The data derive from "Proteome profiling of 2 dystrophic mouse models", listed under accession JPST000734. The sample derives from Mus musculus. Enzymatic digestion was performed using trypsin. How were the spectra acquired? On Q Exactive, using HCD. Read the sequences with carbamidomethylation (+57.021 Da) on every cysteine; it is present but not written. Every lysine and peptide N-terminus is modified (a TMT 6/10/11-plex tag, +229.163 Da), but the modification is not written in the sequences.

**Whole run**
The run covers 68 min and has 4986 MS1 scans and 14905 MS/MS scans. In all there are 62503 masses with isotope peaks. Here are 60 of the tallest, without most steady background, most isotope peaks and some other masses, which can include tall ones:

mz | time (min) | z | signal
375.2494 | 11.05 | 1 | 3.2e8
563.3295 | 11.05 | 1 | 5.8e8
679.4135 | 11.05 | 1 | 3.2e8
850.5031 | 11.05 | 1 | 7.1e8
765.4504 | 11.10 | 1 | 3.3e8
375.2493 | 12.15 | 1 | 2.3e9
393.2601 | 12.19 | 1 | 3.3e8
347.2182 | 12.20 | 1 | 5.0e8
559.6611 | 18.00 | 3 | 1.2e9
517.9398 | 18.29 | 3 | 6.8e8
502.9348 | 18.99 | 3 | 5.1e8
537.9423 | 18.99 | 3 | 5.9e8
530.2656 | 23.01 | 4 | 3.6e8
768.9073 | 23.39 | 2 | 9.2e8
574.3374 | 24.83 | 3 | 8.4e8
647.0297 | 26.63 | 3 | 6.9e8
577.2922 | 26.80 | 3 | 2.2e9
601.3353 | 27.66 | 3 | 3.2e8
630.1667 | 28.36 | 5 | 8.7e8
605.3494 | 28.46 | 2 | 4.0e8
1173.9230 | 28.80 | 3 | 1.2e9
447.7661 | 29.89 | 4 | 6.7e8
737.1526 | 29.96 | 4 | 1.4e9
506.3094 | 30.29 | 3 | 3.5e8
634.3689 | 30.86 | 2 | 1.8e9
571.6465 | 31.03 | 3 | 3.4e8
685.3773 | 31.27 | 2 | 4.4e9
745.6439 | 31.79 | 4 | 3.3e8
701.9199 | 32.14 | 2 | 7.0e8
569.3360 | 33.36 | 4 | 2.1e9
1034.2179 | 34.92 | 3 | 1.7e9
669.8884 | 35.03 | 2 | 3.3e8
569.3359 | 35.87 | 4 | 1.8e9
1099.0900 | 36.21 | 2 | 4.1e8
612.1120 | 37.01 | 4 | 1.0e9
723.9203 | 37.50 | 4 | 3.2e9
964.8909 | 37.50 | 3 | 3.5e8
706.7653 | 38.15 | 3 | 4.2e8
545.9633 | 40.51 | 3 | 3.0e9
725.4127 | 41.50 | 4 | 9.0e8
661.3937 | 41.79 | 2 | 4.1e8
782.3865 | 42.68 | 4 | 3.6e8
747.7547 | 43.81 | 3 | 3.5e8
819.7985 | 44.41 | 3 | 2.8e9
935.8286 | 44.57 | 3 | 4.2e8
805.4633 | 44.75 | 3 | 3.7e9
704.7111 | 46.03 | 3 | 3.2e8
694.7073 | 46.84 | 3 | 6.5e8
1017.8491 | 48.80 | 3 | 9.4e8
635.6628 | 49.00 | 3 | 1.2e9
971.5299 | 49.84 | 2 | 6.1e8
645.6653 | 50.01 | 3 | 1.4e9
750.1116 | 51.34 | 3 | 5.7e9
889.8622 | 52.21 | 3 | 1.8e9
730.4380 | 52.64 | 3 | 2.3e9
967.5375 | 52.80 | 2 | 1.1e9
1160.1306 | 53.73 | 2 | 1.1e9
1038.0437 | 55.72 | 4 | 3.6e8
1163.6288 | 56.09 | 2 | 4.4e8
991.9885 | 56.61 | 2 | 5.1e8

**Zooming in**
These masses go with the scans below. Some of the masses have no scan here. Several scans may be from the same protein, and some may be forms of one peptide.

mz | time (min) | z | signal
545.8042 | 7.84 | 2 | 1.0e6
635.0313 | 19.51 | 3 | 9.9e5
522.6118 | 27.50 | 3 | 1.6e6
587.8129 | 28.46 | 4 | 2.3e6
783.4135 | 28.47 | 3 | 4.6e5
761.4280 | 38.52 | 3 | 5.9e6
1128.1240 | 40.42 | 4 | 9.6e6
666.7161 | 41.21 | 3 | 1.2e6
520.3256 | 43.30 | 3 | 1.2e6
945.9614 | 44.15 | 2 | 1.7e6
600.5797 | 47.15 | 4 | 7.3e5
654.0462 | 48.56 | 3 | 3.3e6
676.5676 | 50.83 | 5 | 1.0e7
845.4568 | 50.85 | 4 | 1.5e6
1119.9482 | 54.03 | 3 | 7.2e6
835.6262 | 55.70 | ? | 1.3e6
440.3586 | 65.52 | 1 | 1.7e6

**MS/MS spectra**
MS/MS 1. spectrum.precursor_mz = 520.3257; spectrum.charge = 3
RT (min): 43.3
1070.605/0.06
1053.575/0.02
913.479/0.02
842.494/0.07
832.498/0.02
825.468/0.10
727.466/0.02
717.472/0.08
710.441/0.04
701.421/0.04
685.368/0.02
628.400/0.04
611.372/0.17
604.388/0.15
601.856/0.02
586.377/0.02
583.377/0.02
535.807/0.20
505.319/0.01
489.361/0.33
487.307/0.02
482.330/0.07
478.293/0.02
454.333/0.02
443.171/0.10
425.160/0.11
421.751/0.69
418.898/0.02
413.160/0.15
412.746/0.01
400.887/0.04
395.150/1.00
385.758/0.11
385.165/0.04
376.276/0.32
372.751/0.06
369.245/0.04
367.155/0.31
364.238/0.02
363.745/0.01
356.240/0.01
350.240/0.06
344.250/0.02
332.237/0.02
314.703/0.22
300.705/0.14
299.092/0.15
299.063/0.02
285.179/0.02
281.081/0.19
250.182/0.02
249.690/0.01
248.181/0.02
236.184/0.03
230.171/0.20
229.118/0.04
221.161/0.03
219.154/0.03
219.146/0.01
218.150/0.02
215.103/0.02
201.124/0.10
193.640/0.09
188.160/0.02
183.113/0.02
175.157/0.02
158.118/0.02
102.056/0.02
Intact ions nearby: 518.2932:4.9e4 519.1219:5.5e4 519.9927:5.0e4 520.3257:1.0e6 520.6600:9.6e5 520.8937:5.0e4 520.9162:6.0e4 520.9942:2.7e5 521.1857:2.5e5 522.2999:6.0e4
Putative peptide: RLEVDIDIK
Estimated probability: 99%
Source protein: Fibrinogen alpha chain (Fga, E9PV24)
Marked peaks: 102.06 E immonium, 193.64 b1++, 201.12 internal EV-CO, 215.10 internal VD, 229.12 internal EV, 230.17 intact tag, 250.18 b2++, 314.70 b3++, 364.24 b4++, 376.28 y1, 412.75 b5-H2O++, 421.75 b5++, 478.29 b6++, 482.33 b2-NH3, 489.36 y2, 535.81 b7++, 586.38 y3-H2O, 604.39 y3, 611.37 b3-NH3, 628.40 b3, 710.44 b4-NH3, 717.47 y4, 727.47 b4, 825.47 b5-NH3, 832.50 y5, 842.49 b5, 1053.58 b7-NH3, 1070.61 b7

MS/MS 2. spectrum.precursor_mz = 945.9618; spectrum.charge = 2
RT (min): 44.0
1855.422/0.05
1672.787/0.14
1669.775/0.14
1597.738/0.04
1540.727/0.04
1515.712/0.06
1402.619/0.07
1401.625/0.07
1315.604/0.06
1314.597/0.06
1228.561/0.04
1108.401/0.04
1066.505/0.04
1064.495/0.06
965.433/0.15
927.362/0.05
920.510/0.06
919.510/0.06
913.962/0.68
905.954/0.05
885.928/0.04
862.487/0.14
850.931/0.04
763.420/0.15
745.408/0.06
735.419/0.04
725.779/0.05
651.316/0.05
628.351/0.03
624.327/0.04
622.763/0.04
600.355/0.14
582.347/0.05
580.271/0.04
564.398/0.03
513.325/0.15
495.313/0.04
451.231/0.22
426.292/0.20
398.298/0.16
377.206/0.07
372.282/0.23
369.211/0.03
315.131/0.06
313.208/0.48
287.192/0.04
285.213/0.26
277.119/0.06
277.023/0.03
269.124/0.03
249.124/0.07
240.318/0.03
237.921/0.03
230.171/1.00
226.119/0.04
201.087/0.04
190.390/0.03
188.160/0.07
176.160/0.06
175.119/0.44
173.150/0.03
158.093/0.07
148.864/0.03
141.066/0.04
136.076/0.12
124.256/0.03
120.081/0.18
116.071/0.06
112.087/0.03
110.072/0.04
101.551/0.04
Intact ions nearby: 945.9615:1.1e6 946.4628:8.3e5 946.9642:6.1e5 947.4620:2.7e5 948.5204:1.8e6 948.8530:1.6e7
Putative peptide: M[Oxidation]ISSYVGE[Methyl]NAEFER
Estimated probability: 85%
Source protein: Succinyl-CoA:3-ketoacid coenzyme A transferase 1, mitochondrial (Oxct1, Q9D0K2)
Marked peaks: 112.09 R-NH3 immonium, 120.08 F immonium, 136.08 Y immonium, 158.09 y1-NH3, 175.12 y1, 230.17 intact tag, 315.13 internal GE[Methyl]N, 377.21 b1, 426.29 b2-CH4SO, 451.23 y3, 513.33 b3-CH4SO, 580.27 y4, 600.36 b4-CH4SO, 651.32 y5, 763.42 b5-CH4SO, 862.49 b6-CH4SO, 913.96 p-CH4SO++, 919.51 b7-CH4SO, 920.51 b7-CH4SO M+1, 965.43 y8, 1064.50 y9, 1314.60 y11, 1315.60 y11 M+1, 1401.63 y12, 1402.62 y12 M+1

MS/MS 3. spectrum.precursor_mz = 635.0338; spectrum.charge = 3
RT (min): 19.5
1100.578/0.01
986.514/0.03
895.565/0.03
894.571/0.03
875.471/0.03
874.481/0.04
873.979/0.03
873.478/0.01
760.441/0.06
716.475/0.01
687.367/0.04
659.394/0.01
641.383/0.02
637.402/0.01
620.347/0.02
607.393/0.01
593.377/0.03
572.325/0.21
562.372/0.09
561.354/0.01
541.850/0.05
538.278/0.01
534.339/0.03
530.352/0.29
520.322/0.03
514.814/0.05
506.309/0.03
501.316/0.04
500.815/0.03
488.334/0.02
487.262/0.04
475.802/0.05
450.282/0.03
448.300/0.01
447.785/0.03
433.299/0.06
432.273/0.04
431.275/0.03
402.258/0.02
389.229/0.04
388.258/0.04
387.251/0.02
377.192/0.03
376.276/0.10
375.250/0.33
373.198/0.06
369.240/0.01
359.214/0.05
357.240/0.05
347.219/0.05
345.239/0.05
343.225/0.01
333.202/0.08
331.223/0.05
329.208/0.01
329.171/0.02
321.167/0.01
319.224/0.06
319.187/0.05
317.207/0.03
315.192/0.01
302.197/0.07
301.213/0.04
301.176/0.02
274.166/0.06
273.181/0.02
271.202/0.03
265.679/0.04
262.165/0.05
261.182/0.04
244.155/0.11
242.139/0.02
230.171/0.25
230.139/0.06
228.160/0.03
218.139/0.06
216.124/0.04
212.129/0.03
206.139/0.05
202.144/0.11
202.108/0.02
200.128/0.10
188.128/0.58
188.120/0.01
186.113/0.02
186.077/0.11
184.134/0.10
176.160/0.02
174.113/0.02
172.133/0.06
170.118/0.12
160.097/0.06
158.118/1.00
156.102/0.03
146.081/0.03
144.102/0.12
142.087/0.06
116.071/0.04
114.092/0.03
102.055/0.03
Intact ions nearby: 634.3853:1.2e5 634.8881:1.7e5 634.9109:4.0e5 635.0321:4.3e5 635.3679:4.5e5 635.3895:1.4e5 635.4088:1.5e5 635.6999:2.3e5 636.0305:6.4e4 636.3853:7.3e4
Putative peptide: EKSPQDTEPGK
Estimated probability: 99%
Source protein: Prostate androgen-regulated mucin-like protein 1 homolog (Parm1, Q923D3)
Marked peaks: 102.06 E immonium, 230.17 intact tag, 265.68 y3++, 331.22 a1, 359.21 b1, 376.28 y1, 402.26 b3++, 433.30 y2, 514.81 b5++, 530.35 y3, 572.33 b6++, 641.38 y4-H2O, 659.39 y4, 687.37 b8++, 716.48 b2, 760.44 y5, 875.47 y6, 986.51 y7-NH3, 1100.58 y8

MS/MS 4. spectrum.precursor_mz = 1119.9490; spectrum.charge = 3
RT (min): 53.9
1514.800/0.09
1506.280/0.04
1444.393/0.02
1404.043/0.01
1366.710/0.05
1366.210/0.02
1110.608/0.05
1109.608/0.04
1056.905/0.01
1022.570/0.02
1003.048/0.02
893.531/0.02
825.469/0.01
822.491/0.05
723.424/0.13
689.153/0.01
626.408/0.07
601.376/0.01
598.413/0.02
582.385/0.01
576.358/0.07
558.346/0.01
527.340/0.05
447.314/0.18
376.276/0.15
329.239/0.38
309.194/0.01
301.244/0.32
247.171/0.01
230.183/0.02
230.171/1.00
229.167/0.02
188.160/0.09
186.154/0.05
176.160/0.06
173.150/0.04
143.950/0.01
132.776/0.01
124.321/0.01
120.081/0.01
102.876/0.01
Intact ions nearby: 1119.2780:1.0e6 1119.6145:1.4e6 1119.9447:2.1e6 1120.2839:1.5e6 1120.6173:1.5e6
Putative peptide: VPTVPPRPGSSLSGSIENLESEAVFEAK via the M+2 peak
Estimated probability: 90%
Source protein: Striated muscle-specific serine/threonine-protein kinase (Speg, Q62407)
Marked peaks: 120.08 F immonium, 230.17 intact tag, 301.24 a1, 329.24 b1, 376.28 y1, 447.31 y2, 527.34 b3, 558.35 y3-H2O, 576.36 y3, 598.41 a4, 626.41 b4, 723.42 y4, 822.49 y5, 893.53 y6, 1003.05 b18++, 1022.57 y7, 1109.61 y8, 1110.61 y8 M+1

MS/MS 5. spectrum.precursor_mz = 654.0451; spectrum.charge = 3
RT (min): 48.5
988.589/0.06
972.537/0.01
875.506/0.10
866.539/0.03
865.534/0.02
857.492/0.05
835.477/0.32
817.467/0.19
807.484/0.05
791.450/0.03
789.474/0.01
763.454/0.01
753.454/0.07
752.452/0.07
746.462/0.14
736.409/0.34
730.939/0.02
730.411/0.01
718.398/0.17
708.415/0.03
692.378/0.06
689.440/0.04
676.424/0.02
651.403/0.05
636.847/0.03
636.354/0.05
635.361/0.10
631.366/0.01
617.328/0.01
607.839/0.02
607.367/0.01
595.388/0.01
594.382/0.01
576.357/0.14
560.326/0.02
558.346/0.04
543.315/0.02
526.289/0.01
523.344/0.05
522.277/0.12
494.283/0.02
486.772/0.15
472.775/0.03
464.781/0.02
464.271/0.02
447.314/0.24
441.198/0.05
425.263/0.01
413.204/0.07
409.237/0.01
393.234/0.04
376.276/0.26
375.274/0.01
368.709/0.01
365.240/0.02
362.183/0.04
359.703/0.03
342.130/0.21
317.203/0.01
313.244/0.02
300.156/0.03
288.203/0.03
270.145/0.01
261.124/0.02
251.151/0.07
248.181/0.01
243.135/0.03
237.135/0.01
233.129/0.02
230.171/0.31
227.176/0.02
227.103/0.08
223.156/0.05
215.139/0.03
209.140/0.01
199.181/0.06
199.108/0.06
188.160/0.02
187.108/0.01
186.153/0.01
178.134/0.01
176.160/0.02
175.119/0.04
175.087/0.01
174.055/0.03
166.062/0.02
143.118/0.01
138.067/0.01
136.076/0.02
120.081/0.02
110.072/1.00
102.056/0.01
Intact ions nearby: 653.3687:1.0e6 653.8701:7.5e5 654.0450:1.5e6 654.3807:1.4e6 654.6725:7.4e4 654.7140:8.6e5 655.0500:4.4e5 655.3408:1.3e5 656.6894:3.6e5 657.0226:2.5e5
Putative peptide: YELTVHLEGLEAK
Estimated probability: 99%
Source protein: Myosin-binding protein H (Mybph, P70402)
Marked peaks: 102.06 E immonium, 110.07 H immonium, 136.08 Y immonium, 209.14 internal VH-CO, 215.14 internal LT, 223.16 internal HL-CO, 230.17 intact tag, 237.14 internal VH, 243.14 internal EL, 251.15 internal HL, 300.16 internal LEG, 365.24 a1, 376.28 y1, 393.23 b1, 447.31 y2, 486.77 b6++, 494.28 a2, 522.28 b2, 543.32 b7++, 558.35 y3-H2O, 576.36 y3, 607.37 a3, 607.84 b8++, 635.36 b3, 689.44 y4, 708.42 a4, 718.40 b4-H2O, 736.41 b4, 746.46 y5, 807.48 a5, 817.47 b5-H2O, 835.48 b5, 857.49 y6-H2O, 875.51 y6, 972.54 b6, 988.59 y7

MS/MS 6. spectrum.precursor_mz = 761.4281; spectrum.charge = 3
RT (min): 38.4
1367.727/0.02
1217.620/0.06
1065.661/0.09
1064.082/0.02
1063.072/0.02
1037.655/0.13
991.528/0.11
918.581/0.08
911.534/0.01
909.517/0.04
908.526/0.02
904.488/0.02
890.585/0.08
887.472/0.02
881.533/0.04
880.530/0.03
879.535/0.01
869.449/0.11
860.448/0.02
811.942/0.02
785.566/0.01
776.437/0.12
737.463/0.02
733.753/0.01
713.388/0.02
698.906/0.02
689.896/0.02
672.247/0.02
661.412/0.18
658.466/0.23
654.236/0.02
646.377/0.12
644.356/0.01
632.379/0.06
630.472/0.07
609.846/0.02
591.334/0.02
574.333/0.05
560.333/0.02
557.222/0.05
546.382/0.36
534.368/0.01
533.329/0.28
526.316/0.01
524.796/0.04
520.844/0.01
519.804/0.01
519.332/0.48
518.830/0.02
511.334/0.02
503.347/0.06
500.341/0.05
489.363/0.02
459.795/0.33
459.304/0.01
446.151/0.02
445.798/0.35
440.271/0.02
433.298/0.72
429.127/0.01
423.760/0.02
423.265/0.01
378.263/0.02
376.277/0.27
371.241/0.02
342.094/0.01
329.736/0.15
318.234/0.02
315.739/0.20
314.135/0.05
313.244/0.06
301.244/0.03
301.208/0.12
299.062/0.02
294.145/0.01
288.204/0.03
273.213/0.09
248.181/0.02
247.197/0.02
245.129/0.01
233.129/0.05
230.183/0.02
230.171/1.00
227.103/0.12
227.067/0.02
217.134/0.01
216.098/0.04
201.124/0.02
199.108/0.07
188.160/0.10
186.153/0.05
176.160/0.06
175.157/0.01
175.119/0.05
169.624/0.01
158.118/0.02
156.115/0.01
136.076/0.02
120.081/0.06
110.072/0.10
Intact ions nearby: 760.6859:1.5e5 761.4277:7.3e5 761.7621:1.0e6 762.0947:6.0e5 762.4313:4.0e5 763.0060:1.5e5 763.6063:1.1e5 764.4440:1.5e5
Putative peptide: AKPYFPESQN[Deamidated]DIGK
Estimated probability: 99%
Source protein: Ankyrin-3 (Ank3, G5E8K5)
Marked peaks: 120.08 F immonium, 136.08 Y immonium, 199.11 internal PE-CO, 216.10 internal SQ, 217.13 internal FP-CO, 227.10 internal PE, 230.17 intact tag, 245.13 internal FP, 273.21 a1, 301.21 b1, 314.14 internal PES, 329.74 b2++, 376.28 y1, 378.26 b3++, 433.30 y2, 446.15 internal SQN[Deamidated]D, 459.80 b4++, 533.33 b5++, 546.38 y3, 557.22 internal PESQN[Deamidated], 630.47 a2, 646.38 b7++, 658.47 b2, 661.41 y4, 672.25 internal PESQN[Deamidated]D, 689.90 b8++, 776.44 y5, 887.47 y6-NH3, 890.59 a4, 904.49 y6, 918.58 b4, 991.53 y7, 1037.66 a5, 1065.66 b5, 1217.62 y9

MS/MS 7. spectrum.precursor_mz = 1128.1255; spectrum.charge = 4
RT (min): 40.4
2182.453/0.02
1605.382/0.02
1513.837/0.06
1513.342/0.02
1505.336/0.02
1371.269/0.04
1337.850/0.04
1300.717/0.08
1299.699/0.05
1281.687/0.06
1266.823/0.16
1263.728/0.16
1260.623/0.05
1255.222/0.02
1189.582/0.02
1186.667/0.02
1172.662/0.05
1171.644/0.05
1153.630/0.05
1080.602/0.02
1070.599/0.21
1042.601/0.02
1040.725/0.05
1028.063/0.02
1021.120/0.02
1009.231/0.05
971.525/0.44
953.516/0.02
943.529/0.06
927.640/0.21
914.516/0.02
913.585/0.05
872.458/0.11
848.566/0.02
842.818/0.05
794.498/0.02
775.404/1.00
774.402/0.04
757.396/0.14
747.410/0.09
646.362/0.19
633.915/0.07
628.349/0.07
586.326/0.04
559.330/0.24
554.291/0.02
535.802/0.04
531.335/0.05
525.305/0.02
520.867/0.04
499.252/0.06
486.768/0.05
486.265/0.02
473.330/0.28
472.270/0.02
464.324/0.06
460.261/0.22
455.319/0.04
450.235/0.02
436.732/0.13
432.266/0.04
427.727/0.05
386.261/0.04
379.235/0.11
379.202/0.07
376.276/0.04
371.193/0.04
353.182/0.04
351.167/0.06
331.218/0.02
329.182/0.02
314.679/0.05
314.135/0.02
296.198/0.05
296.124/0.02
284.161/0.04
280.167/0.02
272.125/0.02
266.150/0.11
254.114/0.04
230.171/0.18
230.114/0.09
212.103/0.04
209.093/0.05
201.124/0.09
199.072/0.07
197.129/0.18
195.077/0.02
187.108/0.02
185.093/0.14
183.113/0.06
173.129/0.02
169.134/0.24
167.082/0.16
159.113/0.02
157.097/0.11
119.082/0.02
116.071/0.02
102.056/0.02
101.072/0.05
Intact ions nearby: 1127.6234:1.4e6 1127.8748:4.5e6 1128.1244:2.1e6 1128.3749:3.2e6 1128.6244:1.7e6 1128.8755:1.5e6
Putative peptide: no peptide assigned

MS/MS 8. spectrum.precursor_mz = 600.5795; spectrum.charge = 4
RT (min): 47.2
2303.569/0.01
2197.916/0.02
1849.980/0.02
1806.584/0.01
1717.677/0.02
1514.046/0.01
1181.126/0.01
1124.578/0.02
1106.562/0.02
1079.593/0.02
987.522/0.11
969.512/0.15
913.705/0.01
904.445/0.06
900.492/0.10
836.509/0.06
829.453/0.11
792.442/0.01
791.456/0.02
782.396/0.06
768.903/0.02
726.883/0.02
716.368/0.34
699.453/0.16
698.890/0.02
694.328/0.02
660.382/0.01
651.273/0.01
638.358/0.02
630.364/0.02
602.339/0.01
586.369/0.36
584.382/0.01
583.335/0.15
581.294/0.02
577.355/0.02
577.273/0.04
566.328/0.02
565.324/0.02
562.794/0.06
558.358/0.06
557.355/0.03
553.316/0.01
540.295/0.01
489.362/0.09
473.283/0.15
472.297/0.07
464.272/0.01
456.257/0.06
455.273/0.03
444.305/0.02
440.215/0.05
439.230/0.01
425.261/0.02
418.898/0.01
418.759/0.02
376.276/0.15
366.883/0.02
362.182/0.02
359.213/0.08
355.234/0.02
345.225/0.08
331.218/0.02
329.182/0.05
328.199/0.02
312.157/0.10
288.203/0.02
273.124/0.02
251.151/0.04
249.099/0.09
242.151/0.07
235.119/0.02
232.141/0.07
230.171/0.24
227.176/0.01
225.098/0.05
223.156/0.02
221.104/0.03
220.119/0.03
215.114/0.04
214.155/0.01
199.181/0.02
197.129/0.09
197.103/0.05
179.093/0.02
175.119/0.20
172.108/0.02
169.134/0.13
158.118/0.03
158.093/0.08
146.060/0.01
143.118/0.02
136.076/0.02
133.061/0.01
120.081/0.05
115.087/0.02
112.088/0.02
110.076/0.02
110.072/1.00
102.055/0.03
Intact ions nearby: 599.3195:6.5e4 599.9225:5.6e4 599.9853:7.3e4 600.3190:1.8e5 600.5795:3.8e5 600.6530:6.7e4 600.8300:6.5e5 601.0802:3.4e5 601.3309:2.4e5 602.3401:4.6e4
Putative peptide: ELEDLASHPVDQHLIQLGR
Estimated probability: 99%
Source protein: Collagen alpha-6(VI) chain (Col6a6, Q8C6K9)
Marked peaks: 102.06 E immonium, 110.07 H immonium, 112.09 R-NH3 immonium, 158.09 y1-NH3, 169.13 internal PV-CO, 175.12 y1, 197.10 internal SH-CO, 197.13 internal PV, 199.18 internal LI-CO, 214.16 internal IQ-CO, 215.11 y2-NH3, 223.16 internal HL-CO, 225.10 internal SH, 227.18 internal LI, 230.17 intact tag, 232.14 y2, 235.12 internal HP, 242.15 internal IQ, 251.15 internal HL, 312.16 internal PVD, 328.20 y3-NH3, 331.22 a1, 345.23 y3, 355.23 internal LIQ, 359.21 b1, 418.76 y7++, 440.22 internal PVDQ, 444.31 a2, 455.27 y4-H2O, 456.26 y4-NH3, 472.30 b2, 473.28 y4, 562.79 b8++, 577.27 internal PVDQH, 583.34 b3-H2O, 586.37 y5, 638.36 y11++, 699.45 y6, 716.37 b4, 782.40 b12++, 829.45 b5, 836.51 y7, 900.49 b6, 969.51 b7-H2O, 987.52 b7, 1079.59 y9, 1106.56 b8-H2O, 1124.58 b8

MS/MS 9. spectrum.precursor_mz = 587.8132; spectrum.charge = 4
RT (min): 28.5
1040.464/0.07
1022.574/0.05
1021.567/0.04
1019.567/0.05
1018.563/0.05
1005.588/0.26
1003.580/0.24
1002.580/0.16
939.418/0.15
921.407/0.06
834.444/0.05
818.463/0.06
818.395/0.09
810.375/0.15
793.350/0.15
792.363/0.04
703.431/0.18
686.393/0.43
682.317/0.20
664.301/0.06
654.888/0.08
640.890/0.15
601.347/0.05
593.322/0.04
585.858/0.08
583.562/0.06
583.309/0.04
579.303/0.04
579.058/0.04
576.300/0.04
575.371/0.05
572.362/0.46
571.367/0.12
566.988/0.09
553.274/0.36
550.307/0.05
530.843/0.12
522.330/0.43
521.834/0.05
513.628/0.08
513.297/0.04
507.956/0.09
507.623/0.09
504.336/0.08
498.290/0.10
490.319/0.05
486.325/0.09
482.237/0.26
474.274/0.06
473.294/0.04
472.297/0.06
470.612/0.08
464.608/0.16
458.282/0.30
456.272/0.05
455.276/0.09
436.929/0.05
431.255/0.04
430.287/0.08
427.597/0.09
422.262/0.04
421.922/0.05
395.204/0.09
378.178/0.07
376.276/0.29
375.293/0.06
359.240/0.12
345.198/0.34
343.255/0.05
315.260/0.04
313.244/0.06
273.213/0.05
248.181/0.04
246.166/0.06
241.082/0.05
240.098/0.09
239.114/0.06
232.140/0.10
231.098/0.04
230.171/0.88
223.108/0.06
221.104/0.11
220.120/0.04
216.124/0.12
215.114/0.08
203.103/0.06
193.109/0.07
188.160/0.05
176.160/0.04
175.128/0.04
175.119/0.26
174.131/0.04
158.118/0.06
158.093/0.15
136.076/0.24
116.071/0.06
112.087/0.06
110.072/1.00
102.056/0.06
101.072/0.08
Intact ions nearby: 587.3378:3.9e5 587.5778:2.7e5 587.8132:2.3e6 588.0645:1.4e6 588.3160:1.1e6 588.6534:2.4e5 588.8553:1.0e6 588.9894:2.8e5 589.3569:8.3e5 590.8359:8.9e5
Putative peptide: DIIDKQHTEQEASYGR
Estimated probability: 99%
Source protein: Unconventional myosin-Id (Myo1d, Q5SYD0)
Marked peaks: 101.07 Q immonium, 102.06 E immonium, 110.07 H immonium, 112.09 R-NH3 immonium, 136.08 Y immonium, 158.09 y1-NH3, 175.12 y1, 203.10 internal TE-CO, 215.11 y2-NH3, 221.10 internal HT-H2O, 230.17 intact tag, 231.10 internal TE, 232.14 y2, 239.11 internal HT, 345.20 b1, 378.18 y3-NH3, 395.20 y3, 430.29 a2, 436.93 b7+++, 458.28 b2, 470.61 b8+++, 473.29 internal DK, 482.24 y4, 486.33 internal KQ, 513.63 b9+++, 522.33 b5++, 553.27 y5, 571.37 b3, 583.31 p-H2O++++, 583.56 p-NH3++++, 654.89 b7++, 664.30 y6-H2O, 682.32 y6, 686.39 b4, 792.36 y7-H2O, 793.35 y7-NH3, 810.38 y7, 921.41 y8-H2O, 939.42 y8, 1040.46 y9

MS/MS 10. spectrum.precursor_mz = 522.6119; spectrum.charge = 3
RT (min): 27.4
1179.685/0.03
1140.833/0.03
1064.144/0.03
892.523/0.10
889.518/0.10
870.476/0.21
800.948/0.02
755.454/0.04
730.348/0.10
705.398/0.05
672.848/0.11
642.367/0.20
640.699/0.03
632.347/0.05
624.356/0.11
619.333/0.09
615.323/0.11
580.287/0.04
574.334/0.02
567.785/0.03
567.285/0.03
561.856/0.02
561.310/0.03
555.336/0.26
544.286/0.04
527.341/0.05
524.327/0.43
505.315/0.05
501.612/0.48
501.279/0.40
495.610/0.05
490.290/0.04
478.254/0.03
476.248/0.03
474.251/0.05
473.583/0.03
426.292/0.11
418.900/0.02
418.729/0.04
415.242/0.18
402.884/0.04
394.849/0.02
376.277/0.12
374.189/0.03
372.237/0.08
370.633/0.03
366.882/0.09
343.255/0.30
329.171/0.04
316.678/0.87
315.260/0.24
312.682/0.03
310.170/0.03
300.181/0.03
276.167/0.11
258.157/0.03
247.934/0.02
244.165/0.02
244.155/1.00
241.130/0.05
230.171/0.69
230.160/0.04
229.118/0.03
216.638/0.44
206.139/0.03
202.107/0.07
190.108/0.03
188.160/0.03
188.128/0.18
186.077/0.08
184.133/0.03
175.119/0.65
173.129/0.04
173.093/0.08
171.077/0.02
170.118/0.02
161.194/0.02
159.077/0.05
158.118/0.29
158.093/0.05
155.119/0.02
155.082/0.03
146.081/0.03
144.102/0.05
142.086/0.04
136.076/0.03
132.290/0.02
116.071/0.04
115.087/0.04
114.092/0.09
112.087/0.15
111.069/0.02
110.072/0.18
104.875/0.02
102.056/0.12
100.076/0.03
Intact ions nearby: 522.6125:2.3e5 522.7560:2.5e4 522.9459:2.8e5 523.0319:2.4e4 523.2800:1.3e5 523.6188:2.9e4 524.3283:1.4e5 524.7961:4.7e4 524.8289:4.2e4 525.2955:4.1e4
Putative peptide: LM[Oxidation]ESLDAETRR
Estimated probability: 99%
Source protein: Mitochondrial intermediate peptidase (Mipep, A6H611)
Marked peaks: 102.06 E immonium, 112.09 R-NH3 immonium, 158.09 y1-NH3, 175.12 y1, 216.64 y3++, 230.17 intact tag, 315.26 a1, 316.68 y5++, 343.26 b1, 374.19 y6++, 415.24 y3-NH3, 426.29 b2-CH4SO, 474.25 y8++, 490.29 b2, 501.28 p-CH4SO+++, 501.61 p-CH4SO+++ M+1, 544.29 y4-NH3, 555.34 b3-CH4SO, 561.31 y4, 615.32 y5-NH3, 619.33 b3, 632.35 y5, 642.37 b4-CH4SO, 730.35 y6-NH3, 755.45 b5-CH4SO, 870.48 b6-CH4SO

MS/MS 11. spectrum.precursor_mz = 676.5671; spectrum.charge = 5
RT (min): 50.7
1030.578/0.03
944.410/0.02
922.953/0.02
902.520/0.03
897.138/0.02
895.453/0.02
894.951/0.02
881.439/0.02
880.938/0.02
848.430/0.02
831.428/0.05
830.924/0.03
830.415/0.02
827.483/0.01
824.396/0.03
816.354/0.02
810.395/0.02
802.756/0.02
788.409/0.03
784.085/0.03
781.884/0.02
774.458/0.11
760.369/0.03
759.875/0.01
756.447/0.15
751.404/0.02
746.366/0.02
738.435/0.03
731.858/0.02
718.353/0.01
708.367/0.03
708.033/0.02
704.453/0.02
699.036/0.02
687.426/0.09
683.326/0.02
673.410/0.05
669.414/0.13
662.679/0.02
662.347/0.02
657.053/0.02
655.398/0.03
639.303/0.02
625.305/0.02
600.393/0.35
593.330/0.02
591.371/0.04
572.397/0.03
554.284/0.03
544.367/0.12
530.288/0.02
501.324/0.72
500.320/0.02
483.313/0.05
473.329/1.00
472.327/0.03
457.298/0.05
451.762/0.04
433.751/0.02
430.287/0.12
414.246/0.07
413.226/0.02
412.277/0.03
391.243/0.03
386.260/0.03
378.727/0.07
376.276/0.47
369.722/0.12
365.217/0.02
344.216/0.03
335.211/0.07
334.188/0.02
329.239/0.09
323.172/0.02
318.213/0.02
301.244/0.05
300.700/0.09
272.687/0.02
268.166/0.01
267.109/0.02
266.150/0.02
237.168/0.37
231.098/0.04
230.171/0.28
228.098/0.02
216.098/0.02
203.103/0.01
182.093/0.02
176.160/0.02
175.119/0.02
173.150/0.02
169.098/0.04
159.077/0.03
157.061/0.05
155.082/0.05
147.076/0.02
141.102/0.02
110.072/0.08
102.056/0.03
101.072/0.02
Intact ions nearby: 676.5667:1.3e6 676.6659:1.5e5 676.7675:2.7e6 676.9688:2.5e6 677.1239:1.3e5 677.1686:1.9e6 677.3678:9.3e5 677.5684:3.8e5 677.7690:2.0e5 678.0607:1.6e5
Putative peptide: VTAVSSAGAGPPAVLDQPVHIQEITEAPK + a calcium ion in place of two protons (+37.947 Da) (site open)
Estimated probability: 90%
Source protein: Myosin-binding protein H (Mybph, P70402)
Marked peaks: 101.07 Q immonium, 102.06 E immonium, 110.07 H immonium, 141.10 internal PA-CO, 155.08 internal GP, 159.08 internal SA, 169.10 internal PA, 203.10 internal TE-CO, 216.10 internal SAG, 230.17 intact tag, 231.10 internal TE, 237.17 y2++, 266.15 internal PPA, 268.17 internal PAV, 272.69 y3++, 301.24 a1, 323.17 internal AGPP, 329.24 b1, 334.19 internal PVH, 365.22 internal PPAV, 376.28 y1, 378.73 y5-H2O++, 412.28 b2-H2O, 430.29 b2, 473.33 y2, 483.31 b3-H2O, 501.32 b3, 544.37 y3, 572.40 a4, 600.39 b4, 655.40 y4-H2O, 662.35 y15+++, 662.68 y15+++ M+1, 669.41 b5-H2O, 673.41 y4, 687.43 b5, 751.40 y18+++, 756.45 b6-H2O, 774.46 b6, 802.76 y20+++, 827.48 b7-H2O, 902.52 b8, 1030.58 b10

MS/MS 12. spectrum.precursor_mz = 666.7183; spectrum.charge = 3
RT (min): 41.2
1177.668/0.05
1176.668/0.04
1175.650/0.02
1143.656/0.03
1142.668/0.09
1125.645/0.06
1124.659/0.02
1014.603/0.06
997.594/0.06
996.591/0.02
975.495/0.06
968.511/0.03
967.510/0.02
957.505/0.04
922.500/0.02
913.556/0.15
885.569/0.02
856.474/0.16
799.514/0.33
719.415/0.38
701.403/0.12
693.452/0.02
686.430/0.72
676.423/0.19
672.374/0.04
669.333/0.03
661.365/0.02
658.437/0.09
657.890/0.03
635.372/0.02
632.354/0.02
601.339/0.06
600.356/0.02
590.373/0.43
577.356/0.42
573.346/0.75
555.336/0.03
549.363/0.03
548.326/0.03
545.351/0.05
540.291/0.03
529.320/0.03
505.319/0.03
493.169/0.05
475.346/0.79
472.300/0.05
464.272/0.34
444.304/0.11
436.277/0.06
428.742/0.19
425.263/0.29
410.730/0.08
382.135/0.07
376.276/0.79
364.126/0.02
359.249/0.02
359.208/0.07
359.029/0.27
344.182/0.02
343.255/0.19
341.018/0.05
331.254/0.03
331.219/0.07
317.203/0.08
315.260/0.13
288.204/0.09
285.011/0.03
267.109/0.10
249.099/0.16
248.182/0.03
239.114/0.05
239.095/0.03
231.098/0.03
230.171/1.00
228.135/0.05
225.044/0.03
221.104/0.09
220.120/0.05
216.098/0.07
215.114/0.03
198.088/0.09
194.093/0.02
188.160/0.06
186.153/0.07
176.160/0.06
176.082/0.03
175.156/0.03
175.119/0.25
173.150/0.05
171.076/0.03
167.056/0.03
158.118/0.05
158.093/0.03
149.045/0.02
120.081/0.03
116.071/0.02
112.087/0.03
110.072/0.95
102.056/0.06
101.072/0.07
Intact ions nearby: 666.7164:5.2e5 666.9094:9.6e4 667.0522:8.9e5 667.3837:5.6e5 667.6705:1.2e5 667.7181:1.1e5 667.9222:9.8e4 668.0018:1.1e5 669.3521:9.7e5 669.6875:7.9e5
Putative peptide: LTEIINTQHEN[Deamidated]VK
Estimated probability: 99%
Source protein: Glycerol-3-phosphate dehydrogenase [NAD(+)], cytoplasmic (Gpd1, P13707)
Marked peaks: 101.07 Q immonium, 102.06 E immonium, 110.07 H immonium, 198.09 internal NT-H2O, 216.10 internal NT, 228.14 internal IN, 230.17 intact tag, 231.10 internal TE, 239.11 internal HE-CO, 249.10 internal HE-H2O, 267.11 internal HE, 315.26 a1, 343.26 b1, 344.18 internal TEI, 359.25 y1-NH3, 364.13 internal HEN[Deamidated]-H2O, 376.28 y1, 382.14 internal HEN[Deamidated], 428.74 y5++, 444.30 b2, 475.35 y2, 545.35 a3, 555.34 b3-H2O, 573.35 b3, 590.37 y3, 658.44 a4, 686.43 b4, 701.40 y4-H2O, 719.42 y4, 799.51 b5, 856.47 y5, 913.56 b6, 967.51 y6-NH3, 996.59 b7-H2O, 1014.60 b7, 1124.66 b8-H2O, 1125.65 b8-NH3, 1142.67 b8

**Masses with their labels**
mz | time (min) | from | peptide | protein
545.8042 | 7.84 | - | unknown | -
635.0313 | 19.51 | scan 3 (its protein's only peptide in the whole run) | EKSPQDTEPGK | Parm1 (rests on one peptide)
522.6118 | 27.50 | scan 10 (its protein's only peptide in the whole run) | LM[Oxidation]ESLDAETRR | Mipep (rests on one peptide)
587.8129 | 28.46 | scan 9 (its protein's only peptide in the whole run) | DIIDKQHTEQEASYGR | Myo1d (rests on one peptide)
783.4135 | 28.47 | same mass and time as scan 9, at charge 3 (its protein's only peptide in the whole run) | DIIDKQHTEQEASYGR | Myo1d (rests on one peptide)
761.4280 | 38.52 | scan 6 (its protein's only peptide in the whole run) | AKPYFPESQN[Deamidated]DIGK | Ank3 (rests on one peptide)
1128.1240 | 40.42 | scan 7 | unknown | -
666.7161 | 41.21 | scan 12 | LTEIINTQHEN[Deamidated]VK | Gpd1
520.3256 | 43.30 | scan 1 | RLEVDIDIK | Fga
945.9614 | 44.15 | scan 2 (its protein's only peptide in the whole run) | M[Oxidation]ISSYVGE[Methyl]NAEFER | Oxct1 (rests on one peptide)
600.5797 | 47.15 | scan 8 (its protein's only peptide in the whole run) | ELEDLASHPVDQHLIQLGR | Col6a6 (rests on one peptide)
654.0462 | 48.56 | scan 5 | YELTVHLEGLEAK | Mybph
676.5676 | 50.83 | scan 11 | VTAVSSAGAGPPAVLDQPVHIQEITEAPK with a calcium ion in place of two protons (+37.947 Da) (unlocalised) | Mybph
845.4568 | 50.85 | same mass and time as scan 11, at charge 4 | VTAVSSAGAGPPAVLDQPVHIQEITEAPK, carrying a calcium ion in place of two protons (+37.947 Da) at an undetermined site | Mybph
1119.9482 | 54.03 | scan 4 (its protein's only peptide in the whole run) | VPTVPPRPGSSLSGSIENLESEAVFEAK via the M+2 peak | Speg (rests on one peptide)
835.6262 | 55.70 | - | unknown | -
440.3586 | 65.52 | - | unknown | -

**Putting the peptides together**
- Scans 5 and 11: 2 peptides of Myosin-binding protein H (Mybph, P70402). These scans cover residues 151-179 and 250-262 of its 483 residues.